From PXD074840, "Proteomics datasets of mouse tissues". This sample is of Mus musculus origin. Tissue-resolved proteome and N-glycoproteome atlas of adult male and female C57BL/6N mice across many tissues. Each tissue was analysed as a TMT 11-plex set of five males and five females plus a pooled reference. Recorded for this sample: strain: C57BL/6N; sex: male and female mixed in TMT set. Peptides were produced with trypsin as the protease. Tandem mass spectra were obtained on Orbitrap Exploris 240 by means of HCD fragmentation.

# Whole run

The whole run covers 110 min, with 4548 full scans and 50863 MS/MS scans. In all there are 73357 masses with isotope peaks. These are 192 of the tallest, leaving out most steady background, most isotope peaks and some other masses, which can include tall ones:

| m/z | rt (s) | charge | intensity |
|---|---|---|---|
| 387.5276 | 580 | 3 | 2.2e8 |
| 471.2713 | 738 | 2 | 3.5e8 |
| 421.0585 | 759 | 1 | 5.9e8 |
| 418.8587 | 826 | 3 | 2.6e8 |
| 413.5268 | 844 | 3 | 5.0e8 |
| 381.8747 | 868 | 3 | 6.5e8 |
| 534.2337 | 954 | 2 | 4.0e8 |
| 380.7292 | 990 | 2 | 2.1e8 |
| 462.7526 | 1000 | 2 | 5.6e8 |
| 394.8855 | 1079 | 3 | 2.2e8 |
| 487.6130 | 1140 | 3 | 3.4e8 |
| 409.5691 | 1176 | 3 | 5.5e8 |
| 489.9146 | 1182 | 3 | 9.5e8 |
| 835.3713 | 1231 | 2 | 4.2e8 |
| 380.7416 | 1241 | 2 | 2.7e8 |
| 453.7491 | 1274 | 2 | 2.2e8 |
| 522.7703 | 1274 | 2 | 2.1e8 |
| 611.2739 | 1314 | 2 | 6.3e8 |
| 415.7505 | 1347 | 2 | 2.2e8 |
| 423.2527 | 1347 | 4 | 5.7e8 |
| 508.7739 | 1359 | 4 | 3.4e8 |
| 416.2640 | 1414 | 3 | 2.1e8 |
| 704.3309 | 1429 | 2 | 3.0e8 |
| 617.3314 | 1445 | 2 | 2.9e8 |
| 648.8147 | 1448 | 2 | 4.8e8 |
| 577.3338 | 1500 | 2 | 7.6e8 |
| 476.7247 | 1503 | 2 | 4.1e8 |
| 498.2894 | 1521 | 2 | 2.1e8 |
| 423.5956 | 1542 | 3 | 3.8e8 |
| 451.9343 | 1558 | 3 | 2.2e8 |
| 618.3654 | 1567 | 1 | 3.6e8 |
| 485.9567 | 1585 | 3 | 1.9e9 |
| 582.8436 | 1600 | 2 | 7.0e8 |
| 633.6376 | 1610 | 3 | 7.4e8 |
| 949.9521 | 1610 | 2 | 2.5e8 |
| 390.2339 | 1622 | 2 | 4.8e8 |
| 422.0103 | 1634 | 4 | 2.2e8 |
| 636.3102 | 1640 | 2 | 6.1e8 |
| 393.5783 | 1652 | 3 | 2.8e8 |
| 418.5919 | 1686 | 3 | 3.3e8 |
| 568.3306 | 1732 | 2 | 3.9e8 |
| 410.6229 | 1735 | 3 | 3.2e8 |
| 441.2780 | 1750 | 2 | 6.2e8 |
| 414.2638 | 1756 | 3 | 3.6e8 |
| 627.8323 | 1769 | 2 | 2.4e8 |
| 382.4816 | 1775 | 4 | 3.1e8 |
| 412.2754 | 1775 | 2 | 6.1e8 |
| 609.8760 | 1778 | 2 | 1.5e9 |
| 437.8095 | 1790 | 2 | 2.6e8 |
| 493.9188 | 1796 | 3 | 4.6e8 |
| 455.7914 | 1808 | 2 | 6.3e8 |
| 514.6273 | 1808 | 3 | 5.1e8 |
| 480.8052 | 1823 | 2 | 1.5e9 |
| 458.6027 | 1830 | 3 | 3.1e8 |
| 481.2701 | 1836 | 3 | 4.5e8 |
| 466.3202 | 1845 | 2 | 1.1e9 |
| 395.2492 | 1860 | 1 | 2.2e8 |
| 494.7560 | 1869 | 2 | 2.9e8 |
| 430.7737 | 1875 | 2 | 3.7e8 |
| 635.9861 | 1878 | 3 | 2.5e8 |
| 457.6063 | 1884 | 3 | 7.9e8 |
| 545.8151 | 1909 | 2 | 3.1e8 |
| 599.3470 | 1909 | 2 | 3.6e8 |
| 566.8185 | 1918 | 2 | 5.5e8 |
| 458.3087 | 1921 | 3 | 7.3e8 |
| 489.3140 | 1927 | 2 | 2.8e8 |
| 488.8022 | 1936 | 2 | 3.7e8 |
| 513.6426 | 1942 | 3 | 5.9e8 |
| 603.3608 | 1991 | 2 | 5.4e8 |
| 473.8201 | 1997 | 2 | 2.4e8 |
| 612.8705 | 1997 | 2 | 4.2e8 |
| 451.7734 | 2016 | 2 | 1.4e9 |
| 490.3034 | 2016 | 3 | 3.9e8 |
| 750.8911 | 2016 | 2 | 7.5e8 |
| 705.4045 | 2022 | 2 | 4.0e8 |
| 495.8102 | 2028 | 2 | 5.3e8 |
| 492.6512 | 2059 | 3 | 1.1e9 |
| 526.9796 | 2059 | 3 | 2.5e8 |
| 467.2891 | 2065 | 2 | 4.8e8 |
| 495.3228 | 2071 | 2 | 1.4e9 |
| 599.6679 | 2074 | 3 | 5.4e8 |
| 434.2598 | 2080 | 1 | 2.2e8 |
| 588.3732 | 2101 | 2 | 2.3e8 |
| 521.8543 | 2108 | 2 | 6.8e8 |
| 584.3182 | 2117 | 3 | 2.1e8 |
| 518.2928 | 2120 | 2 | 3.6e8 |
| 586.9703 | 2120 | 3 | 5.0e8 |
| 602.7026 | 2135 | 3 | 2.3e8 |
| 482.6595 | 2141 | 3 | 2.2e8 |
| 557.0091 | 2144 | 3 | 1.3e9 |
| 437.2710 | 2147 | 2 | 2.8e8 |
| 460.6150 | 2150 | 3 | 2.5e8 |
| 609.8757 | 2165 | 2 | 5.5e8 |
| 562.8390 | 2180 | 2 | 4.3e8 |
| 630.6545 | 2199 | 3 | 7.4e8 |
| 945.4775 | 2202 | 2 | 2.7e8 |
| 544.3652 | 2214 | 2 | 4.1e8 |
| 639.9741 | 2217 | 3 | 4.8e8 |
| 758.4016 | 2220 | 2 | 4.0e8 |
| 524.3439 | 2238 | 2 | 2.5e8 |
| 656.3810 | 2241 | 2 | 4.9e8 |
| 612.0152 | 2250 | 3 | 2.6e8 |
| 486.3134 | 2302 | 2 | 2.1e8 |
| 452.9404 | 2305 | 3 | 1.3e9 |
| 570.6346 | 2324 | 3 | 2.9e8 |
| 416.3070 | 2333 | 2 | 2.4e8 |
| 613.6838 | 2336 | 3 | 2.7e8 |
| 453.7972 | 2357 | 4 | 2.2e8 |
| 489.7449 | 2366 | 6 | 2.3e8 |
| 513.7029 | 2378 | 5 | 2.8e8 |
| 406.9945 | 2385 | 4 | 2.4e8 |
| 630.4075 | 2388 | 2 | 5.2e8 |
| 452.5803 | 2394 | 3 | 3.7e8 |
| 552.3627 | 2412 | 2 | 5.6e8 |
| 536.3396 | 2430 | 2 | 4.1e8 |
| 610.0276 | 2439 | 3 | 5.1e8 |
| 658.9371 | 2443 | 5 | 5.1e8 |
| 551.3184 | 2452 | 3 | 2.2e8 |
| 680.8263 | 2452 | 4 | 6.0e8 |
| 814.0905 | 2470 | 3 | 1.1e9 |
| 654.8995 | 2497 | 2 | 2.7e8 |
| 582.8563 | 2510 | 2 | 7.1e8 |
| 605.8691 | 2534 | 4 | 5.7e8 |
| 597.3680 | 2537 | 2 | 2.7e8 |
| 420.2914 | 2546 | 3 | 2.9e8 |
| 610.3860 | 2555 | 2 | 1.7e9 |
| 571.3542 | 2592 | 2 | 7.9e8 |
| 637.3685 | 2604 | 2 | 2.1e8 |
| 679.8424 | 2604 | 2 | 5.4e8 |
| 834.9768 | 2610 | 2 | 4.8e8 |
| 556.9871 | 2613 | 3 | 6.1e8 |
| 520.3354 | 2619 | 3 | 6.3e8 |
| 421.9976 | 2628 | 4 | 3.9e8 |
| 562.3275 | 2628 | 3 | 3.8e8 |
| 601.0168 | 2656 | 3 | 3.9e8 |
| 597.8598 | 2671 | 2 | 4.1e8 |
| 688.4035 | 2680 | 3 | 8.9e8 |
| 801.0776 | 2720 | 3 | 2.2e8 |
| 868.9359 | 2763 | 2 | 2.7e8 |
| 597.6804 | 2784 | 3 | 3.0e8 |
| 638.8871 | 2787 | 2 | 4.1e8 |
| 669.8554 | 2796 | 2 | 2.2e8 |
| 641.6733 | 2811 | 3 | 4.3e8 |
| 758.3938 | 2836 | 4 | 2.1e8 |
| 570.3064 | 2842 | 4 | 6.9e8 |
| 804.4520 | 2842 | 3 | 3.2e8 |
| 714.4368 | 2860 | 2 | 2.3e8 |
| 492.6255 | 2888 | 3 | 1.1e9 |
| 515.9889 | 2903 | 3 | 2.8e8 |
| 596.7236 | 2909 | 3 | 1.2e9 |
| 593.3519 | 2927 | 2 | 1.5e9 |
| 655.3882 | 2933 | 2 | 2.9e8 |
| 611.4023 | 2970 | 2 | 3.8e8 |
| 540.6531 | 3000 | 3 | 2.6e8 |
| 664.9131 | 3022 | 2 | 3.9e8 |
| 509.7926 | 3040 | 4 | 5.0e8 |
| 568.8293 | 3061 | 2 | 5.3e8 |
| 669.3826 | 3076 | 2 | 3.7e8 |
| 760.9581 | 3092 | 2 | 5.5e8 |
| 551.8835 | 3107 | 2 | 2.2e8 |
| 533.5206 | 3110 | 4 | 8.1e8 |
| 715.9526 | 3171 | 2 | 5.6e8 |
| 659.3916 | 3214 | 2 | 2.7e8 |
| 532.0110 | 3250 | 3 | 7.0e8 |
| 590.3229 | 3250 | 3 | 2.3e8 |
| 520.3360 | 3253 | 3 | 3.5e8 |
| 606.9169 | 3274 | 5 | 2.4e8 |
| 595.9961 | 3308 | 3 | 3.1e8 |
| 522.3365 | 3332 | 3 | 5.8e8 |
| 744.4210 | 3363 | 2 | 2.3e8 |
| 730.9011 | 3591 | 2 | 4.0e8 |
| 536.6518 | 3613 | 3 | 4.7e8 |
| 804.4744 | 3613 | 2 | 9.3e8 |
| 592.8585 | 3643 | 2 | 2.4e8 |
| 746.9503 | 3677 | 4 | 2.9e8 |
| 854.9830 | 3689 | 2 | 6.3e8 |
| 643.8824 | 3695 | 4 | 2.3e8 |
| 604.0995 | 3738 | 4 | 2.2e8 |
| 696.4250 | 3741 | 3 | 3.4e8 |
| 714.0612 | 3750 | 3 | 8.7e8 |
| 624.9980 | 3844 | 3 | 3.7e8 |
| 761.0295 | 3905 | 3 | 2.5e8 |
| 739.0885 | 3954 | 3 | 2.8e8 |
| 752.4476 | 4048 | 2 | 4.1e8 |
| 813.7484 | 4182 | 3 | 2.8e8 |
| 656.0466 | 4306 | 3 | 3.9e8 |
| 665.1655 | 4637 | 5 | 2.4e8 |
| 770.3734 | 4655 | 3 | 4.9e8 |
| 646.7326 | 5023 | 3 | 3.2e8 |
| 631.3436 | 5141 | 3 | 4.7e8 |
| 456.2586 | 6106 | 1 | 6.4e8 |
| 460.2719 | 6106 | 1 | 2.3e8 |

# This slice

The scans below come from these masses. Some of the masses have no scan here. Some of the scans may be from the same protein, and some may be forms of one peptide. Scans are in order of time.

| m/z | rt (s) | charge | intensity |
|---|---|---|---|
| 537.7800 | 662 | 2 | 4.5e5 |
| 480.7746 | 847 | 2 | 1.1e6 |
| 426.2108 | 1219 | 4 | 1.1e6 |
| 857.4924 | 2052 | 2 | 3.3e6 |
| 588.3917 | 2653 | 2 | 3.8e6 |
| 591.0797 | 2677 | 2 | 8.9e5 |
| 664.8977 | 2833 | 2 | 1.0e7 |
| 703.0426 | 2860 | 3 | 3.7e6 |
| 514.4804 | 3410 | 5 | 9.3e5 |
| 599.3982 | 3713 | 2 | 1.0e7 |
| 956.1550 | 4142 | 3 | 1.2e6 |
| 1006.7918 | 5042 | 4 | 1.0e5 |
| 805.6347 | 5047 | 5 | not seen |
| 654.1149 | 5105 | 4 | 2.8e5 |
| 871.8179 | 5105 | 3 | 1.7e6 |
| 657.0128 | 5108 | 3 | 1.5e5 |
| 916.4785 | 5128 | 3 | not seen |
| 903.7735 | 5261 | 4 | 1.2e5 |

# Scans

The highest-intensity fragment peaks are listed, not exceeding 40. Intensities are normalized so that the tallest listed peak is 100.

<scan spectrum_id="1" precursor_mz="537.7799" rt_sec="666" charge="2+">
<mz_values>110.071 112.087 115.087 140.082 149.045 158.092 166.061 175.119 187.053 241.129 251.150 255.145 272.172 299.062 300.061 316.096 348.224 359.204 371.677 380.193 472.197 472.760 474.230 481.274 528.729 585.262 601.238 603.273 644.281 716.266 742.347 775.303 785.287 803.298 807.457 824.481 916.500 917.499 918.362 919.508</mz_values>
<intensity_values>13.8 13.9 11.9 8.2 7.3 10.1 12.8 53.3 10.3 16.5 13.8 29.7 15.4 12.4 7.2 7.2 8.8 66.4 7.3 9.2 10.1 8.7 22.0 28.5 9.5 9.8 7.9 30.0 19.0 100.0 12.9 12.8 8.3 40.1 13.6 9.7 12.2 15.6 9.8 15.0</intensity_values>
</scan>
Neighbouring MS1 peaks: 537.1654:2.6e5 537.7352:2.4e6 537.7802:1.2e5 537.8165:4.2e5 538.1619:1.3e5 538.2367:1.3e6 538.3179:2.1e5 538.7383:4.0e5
Sequence: unidentified

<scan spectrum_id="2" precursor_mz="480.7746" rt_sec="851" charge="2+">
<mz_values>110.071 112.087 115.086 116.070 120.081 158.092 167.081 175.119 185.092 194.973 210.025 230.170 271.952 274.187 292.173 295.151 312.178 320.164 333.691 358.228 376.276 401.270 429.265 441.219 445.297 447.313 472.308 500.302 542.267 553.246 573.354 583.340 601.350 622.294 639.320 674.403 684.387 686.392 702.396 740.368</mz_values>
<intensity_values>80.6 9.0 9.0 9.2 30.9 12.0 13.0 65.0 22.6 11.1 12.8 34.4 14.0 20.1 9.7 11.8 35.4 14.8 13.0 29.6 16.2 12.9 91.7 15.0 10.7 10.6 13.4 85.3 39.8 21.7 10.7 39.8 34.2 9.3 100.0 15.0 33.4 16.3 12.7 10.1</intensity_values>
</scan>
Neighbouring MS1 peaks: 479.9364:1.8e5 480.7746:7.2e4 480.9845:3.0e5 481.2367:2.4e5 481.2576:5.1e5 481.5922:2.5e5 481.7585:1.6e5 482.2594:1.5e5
Sequence: (+229.16)-QAAAGSAR, 55%; else (+229.16)-GAAAGTQR, 5%
Identified fragments (first sequence): Imm-R-NH3 112.087 | y1-NH3 158.092 | y1 175.119 | whole tag 230.170 | b1 358.228 | a2 401.270 | b2 429.265 | a3 472.308 | b3 500.302

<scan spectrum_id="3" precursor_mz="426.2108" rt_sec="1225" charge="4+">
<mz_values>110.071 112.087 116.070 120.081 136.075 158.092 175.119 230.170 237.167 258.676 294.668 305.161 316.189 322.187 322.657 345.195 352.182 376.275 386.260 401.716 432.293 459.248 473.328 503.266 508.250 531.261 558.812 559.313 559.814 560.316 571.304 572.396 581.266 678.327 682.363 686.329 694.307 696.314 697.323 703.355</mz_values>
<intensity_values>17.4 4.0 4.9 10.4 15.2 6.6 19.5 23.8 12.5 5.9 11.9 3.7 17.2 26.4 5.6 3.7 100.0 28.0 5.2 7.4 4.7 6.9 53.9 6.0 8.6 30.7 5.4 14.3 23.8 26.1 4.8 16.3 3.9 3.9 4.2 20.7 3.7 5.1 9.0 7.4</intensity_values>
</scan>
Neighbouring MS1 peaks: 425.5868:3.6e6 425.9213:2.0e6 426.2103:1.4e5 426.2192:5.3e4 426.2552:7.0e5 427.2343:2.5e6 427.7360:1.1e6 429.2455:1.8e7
Sequence: (+229.16)-VGC(+57.02)SSYHEHLQR, 90%
Identified fragments: Imm-H 110.071 | Imm-R-NH3 112.087 | Imm-Y 136.075 | y1-NH3 158.092 | y1 175.119 | whole tag 230.170 | b2 386.260 | y5 682.363

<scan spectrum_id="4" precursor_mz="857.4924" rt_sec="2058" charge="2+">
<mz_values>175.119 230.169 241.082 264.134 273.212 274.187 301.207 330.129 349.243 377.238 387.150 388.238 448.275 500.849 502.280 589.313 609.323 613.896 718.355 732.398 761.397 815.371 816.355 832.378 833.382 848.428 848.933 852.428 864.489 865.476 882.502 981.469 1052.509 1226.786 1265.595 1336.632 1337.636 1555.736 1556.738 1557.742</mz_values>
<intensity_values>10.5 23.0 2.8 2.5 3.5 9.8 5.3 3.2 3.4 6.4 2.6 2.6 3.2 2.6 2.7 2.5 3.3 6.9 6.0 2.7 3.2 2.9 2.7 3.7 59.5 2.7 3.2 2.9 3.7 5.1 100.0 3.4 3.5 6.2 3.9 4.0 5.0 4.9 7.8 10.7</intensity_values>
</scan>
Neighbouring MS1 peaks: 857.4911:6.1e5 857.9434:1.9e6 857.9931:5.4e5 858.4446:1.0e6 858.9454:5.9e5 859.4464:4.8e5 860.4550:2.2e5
Sequence: (+42.01)-SEAGTPEGPIK(+229.16)K(+229.16), 90%
Identified fragments: whole tag 230.169 | b2-H2O 241.082 | b3 330.129 | b4 387.150 | y7++ 613.896 | y7 1226.786

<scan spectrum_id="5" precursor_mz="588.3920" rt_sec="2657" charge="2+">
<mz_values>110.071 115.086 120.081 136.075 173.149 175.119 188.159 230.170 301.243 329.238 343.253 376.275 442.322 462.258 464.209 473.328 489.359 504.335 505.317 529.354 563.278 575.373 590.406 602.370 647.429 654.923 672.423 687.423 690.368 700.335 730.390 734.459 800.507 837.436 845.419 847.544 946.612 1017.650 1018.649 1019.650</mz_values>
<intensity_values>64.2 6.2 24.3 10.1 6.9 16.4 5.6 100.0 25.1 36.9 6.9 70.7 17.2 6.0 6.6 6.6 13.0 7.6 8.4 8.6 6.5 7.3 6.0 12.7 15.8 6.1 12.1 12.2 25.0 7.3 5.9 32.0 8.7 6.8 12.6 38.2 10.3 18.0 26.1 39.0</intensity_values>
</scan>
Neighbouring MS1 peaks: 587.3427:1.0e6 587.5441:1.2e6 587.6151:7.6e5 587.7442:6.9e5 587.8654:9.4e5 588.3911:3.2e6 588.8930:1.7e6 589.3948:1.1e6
Sequence: (+229.16)-VLSGTLK(+229.16), 99%
Identified fragments: whole tag 230.170 | a1 301.243 | b1 329.238 | y1 376.275 | b2 442.322 | y2 489.359 | b3 529.354 | y3 590.406 | y4 647.429 | b5 687.423 | y5 734.459 | b6 800.507 | y6 847.544

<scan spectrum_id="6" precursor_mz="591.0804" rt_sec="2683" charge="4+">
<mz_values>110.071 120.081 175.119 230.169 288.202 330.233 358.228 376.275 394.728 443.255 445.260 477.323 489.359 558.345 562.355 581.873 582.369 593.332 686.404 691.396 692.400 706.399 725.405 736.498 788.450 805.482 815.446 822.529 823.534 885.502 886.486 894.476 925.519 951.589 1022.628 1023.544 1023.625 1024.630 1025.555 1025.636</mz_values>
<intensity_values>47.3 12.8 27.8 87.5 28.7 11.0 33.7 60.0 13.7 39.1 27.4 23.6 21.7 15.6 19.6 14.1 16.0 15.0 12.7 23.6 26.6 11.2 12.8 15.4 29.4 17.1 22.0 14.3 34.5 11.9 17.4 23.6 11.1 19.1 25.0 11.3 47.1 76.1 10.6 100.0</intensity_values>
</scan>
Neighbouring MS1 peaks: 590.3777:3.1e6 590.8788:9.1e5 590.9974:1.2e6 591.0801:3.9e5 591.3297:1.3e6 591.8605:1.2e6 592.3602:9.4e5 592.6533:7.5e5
Sequence: no confident match

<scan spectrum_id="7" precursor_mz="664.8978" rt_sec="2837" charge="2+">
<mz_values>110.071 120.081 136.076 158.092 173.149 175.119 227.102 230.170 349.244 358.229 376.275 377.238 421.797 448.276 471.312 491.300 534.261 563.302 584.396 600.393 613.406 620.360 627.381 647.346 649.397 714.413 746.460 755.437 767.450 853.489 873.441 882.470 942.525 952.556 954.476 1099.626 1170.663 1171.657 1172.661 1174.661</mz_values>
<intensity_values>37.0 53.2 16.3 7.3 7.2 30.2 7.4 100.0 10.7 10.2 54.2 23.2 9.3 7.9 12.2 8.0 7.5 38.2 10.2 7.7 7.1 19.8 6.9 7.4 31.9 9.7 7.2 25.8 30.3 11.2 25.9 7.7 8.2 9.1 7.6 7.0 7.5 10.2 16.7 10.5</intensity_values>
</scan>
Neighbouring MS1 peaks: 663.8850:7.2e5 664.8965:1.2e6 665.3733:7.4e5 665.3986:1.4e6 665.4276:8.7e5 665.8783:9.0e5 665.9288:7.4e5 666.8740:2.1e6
Sequence: (+229.16)-FVSGPPQVIR, 99%
Identified fragments: Imm-F 120.081 | y1-NH3 158.092 | y1 175.119 | whole tag 230.170 | a1 349.244 | b1 377.238 | b4 620.360 | y8 853.489 | b7 942.525 | y9 952.556

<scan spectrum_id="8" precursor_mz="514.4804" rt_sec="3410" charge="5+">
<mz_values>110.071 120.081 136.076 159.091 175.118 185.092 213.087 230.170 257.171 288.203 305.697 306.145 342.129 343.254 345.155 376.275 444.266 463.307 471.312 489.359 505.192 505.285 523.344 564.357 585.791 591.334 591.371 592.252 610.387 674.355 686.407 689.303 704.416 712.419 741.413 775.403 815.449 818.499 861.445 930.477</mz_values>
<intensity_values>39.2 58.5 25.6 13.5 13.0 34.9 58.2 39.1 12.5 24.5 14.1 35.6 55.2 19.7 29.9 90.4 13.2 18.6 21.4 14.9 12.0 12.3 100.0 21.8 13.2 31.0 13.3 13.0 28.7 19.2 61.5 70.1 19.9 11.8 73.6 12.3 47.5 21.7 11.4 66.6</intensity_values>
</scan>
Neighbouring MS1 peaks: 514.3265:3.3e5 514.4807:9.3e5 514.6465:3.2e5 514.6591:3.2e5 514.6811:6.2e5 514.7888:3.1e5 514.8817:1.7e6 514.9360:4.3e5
Sequence: (+229.16)-DITDTLVAINIHDGAHHLDLR, 90%
Identified fragments: Imm-H 110.071 | y1 175.118 | whole tag 230.170 | y2 288.203 | y10++ 585.791 | b4 674.355 | b5 775.403

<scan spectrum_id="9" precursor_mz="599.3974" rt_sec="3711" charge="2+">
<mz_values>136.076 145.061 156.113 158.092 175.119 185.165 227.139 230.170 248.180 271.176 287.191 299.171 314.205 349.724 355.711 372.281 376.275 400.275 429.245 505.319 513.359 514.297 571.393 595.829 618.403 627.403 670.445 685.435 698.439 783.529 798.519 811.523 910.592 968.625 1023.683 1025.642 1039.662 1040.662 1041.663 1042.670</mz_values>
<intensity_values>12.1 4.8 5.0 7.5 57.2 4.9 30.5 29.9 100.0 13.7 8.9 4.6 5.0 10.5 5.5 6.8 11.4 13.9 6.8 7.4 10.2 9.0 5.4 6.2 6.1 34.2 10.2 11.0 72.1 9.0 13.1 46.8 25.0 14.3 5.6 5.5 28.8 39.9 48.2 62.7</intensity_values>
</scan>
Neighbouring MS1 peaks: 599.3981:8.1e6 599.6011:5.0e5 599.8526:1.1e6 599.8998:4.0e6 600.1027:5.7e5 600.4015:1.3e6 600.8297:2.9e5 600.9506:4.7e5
Sequence: (+229.16)-GLLNAIVIR, 99%
Identified fragments: y1-NH3 158.092 | y1 175.119 | whole tag 230.170 | y2-NH3 271.176 | b1 287.191 | internal-LNA 299.171 | a2 372.281 | b2 400.275 | b3 513.359 | y5 571.393 | b4 627.403 | a5 670.445 | y6 685.435 | b5 698.439 | a6 783.529 | y7 798.519 | b6 811.523 | b7 910.592 | b8 1023.683

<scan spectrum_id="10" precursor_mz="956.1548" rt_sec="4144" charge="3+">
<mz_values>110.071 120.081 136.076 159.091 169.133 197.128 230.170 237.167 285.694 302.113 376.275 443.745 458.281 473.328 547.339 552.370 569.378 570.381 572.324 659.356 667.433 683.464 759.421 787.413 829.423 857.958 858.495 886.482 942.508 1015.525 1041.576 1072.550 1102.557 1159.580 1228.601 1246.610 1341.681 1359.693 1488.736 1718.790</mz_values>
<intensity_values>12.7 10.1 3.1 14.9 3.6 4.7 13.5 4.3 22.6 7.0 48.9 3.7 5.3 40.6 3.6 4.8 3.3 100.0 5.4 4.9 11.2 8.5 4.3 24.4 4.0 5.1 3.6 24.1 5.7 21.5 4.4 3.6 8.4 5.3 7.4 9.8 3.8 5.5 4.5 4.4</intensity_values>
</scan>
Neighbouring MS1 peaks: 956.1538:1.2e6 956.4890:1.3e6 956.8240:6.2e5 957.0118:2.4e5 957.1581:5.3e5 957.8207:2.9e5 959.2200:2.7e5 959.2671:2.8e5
Sequence: (+229.16)-VC(+57.02)K(+229.16)DC(+57.02)YQIISGFTDSEEK(+229.16), 60%
Identified fragments: Imm-F 120.081 | Imm-Y 136.076 | whole tag 230.170 | y1 376.275 | y9 1228.601 | y10 1341.681

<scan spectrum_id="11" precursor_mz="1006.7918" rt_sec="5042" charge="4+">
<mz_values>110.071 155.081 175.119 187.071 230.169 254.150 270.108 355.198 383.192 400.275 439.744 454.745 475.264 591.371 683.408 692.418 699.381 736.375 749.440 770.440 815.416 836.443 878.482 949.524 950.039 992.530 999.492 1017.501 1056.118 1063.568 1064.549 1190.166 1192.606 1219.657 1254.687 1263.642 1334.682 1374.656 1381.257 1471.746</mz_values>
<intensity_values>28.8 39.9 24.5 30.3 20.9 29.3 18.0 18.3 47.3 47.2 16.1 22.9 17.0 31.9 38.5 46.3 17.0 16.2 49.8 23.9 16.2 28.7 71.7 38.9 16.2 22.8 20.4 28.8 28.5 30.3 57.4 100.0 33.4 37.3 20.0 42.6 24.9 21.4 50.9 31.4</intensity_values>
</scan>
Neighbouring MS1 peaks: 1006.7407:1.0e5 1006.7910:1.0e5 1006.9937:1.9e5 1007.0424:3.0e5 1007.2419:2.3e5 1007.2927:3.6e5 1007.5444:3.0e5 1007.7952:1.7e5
Sequence: (+229.16)-ITFTGEADQAPGVEPGDIVLLLQEK(+229.16)EHEVFQR, 90%
Identified fragments: Imm-H 110.071 | internal-PG 155.081 | y1 175.119 | internal-GE 187.071 | whole tag 230.169 | internal-PGV 254.150 | internal-PGD 270.108 | internal-PGVE 383.192 | b3 591.371 | b4 692.418 | b5 749.440 | y6 815.416 | b6 878.482 | b7 949.524 | b8 1064.549 | y18++ 1190.166 | b9 1192.606 | y19++ 1254.687 | b10 1263.642 | y22++ 1381.257
Probably mixed in: (+229.16)-GLPWSC(+57.02)SIEDVQNFLSDC(+57.02)TIHDGVAGVHFIYTR, 4+, precursor 1006.49. Ions: b2 400.275 | b4 683.408 | y5 699.381 | b5 770.440 | y6 836.443 | y8 992.530 | b7 1017.501 | y9 1063.568 | y11 1219.657 | y12 1334.682 | b10 1374.656 | y13 1471.746

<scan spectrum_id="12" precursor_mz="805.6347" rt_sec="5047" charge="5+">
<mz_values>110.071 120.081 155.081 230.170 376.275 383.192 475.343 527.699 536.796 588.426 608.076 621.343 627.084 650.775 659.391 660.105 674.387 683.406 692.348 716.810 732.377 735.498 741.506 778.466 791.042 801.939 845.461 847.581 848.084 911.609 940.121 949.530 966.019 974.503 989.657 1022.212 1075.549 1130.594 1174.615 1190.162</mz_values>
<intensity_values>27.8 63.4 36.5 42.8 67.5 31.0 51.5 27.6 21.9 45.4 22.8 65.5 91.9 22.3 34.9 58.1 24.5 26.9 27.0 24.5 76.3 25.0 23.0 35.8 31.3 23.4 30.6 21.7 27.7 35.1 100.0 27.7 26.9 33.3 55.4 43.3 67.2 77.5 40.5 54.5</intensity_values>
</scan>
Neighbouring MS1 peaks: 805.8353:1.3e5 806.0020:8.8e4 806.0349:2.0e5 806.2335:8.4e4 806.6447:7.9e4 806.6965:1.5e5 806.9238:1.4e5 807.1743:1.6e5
Sequence: (+229.16)-ITFTGEADQAPGVEPGDIVLLLQEK(+229.16)EHEVFQR, 60%
Identified fragments: Imm-H 110.071 | Imm-F 120.081 | whole tag 230.170 | b7 949.530 | b9-H2O 1174.615 | y18++ 1190.162

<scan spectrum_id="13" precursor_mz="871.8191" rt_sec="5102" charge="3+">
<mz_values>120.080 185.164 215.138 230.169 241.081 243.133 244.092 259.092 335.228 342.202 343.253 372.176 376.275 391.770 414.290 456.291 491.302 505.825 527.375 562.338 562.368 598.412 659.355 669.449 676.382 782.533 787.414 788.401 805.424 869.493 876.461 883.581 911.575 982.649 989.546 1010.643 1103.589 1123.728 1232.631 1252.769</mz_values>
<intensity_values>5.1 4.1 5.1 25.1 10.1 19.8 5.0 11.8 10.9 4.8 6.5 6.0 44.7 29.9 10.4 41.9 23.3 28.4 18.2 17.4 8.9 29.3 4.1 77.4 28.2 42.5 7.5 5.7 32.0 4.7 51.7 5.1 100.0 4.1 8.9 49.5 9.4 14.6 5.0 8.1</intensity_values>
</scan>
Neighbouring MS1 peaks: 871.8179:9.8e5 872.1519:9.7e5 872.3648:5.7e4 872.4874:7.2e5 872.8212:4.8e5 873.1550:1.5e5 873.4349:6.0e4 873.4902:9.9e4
Sequence: (+229.16)-IAIAALEVLEEENLAENADK(+229.16), 99%
Identified fragments: internal-LE-CO 215.138 | whole tag 230.169 | internal-EE-H2O 241.081 | internal-LE 243.133 | internal-EN 244.092 | internal-EE 259.092 | internal-LEV 342.202 | b1 343.253 | internal-LEE 372.176 | y1 376.275 | b2 414.290 | y2 491.302 | b3 527.375 | y3 562.338 | b4 598.412 | y4-NH3 659.355 | b5 669.449 | y4 676.382 | b6 782.533 | y5-H2O 787.414 | y5-NH3 788.401 | y5 805.424 | y6 876.461 | a7 883.581 | b7 911.575 | a8 982.649 | y7 989.546 | b8 1010.643 | y8 1103.589 | b9 1123.728 | y9 1232.631 | b10 1252.769

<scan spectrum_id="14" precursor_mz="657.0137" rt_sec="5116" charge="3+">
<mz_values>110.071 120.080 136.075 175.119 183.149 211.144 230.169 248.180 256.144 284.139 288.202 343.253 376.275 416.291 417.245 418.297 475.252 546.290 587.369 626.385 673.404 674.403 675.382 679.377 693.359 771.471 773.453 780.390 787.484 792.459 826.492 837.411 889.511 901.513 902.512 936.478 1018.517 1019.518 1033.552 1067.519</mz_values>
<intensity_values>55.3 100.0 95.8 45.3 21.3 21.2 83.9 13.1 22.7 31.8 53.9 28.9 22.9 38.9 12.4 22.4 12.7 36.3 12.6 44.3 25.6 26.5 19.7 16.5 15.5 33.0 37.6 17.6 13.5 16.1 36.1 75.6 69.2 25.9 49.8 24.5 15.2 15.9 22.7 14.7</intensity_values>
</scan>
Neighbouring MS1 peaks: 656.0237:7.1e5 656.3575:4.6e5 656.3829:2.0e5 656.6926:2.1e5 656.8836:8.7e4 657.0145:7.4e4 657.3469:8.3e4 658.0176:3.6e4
Sequence: (+229.16)-MNAFSGVMMLQLLER, 99%
Identified fragments: Imm-F 120.080 | y1 175.119 | whole tag 230.169 | y3 417.245 | b2 475.252 | b3 546.290 | b4 693.359 | y6 771.471 | b5 780.390 | b6 837.411 | y7 902.512 | b7 936.478 | y8 1033.552 | b8 1067.519

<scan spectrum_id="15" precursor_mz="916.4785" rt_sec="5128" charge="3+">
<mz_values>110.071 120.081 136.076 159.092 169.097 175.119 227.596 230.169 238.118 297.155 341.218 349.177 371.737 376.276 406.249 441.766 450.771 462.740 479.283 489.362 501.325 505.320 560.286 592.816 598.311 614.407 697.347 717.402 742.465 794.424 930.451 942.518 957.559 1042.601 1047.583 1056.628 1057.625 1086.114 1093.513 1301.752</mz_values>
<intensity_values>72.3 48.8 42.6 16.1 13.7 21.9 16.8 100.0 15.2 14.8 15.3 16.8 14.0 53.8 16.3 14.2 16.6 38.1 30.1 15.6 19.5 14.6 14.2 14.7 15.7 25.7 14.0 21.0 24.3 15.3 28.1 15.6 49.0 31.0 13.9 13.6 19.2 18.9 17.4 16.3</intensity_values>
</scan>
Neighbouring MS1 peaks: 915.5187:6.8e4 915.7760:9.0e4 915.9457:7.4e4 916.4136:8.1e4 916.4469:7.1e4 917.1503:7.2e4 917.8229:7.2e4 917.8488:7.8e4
Sequence: (+229.16)-DSQHLNFLTSEQALADFAELIR, 90%
Identified fragments: Imm-H 110.071 | Imm-F 120.081 | y1 175.119 | whole tag 230.169 | b4++ 349.177 | b6++ 462.740 | b3 560.286 | b8++ 592.816 | b4 697.347 | y9 1047.583

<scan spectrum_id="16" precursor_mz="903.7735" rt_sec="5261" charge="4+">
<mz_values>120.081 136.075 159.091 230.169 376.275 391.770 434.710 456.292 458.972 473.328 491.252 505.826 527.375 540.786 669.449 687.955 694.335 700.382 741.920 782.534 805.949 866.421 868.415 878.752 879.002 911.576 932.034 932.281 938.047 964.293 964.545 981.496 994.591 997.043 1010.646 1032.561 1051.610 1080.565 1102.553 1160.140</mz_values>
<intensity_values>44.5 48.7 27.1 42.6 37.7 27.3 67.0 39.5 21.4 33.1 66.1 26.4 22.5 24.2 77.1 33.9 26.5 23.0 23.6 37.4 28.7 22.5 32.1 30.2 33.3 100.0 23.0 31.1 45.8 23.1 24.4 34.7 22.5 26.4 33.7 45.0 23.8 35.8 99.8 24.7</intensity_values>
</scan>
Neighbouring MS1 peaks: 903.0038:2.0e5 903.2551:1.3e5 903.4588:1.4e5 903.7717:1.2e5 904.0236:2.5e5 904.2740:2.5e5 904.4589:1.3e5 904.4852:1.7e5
Against scan 13, the neutral mass is about 998.63 Da heavier. Recurring here: that scan's b3, b5, b6, b7, b8 and y1.
Sequence: (+229.16)-IAIAALEVLEEENLAENADK(+229.16)MGAILRK(+229.16), 90%
Identified fragments: whole tag 230.169 | y1 376.275 | y8+++ 458.972 | b3 527.375 | b5 669.449 | y8++ 687.955 | b6 782.534 | b7 911.576 | y13++ 938.047 | y14++ 994.591 | b8 1010.646 | y15++ 1051.610

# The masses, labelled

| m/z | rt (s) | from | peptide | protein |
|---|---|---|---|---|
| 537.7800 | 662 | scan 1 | no label | - |
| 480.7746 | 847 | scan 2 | (+229.16)-QAAAGSAR (uncertain) | - |
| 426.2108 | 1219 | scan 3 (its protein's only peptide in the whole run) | (+229.16)-VGC(+57.02)SSYHEHLQR | Map3k4 (rests on one peptide) |
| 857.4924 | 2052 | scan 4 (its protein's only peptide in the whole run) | (+42.01)-SEAGTPEGPIK(+229.16)K(+229.16) | Mustn1 (rests on one peptide) |
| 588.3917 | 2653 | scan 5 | (+229.16)-VLSGTLK(+229.16) | Echdc1 |
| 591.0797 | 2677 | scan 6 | no label | - |
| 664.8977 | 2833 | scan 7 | (+229.16)-FVSGPPQVIR | Echdc1 |
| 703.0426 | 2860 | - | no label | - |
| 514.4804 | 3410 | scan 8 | (+229.16)-DITDTLVAINIHDGAHHLDLR | Prcp |
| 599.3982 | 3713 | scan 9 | (+229.16)-GLLNAIVIR | Oat |
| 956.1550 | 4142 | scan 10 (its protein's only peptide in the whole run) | (+229.16)-VC(+57.02)K(+229.16)DC(+57.02)YQIISGFTDSEEK(+229.16) (uncertain) | Fgd4, if the peptide is right (rests on one peptide) |
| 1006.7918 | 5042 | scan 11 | (+229.16)-ITFTGEADQAPGVEPGDIVLLLQEK(+229.16)EHEVFQR | Dnaja2 |
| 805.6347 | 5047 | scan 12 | (+229.16)-ITFTGEADQAPGVEPGDIVLLLQEK(+229.16)EHEVFQR (uncertain) | Dnaja2, if the peptide is right |
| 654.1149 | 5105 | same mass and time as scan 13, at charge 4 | (+229.16)-IAIAALEVLEEENLAENADK(+229.16) | Oat |
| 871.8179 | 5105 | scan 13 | (+229.16)-IAIAALEVLEEENLAENADK(+229.16) | Oat |
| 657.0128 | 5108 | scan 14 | (+229.16)-MNAFSGVMMLQLLER | Echdc1 |
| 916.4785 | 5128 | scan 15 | (+229.16)-DSQHLNFLTSEQALADFAELIR | Prcp |
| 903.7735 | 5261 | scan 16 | (+229.16)-IAIAALEVLEEENLAENADK(+229.16)MGAILRK(+229.16) | Oat |

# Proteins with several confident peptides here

- Scans 5, 7 and 14: 3 peptides of Ethylmalonyl-CoA decarboxylase (Echdc1, Q9D9V3). These scans cover residues 90-104, 226-232 and 267-276 of its 322 residues.
- Scans 8 and 15: 2 peptides of Lysosomal Pro-X carboxypeptidase (Prcp, Q7TMR0). These scans cover residues 136-157 and 438-458 of its 491 residues.
- Scans 9, 13 and 16: 3 peptides of Ornithine aminotransferase, mitochondrial (Oat, P29758). These scans cover residues 332-358 and 375-383 of its 439 residues.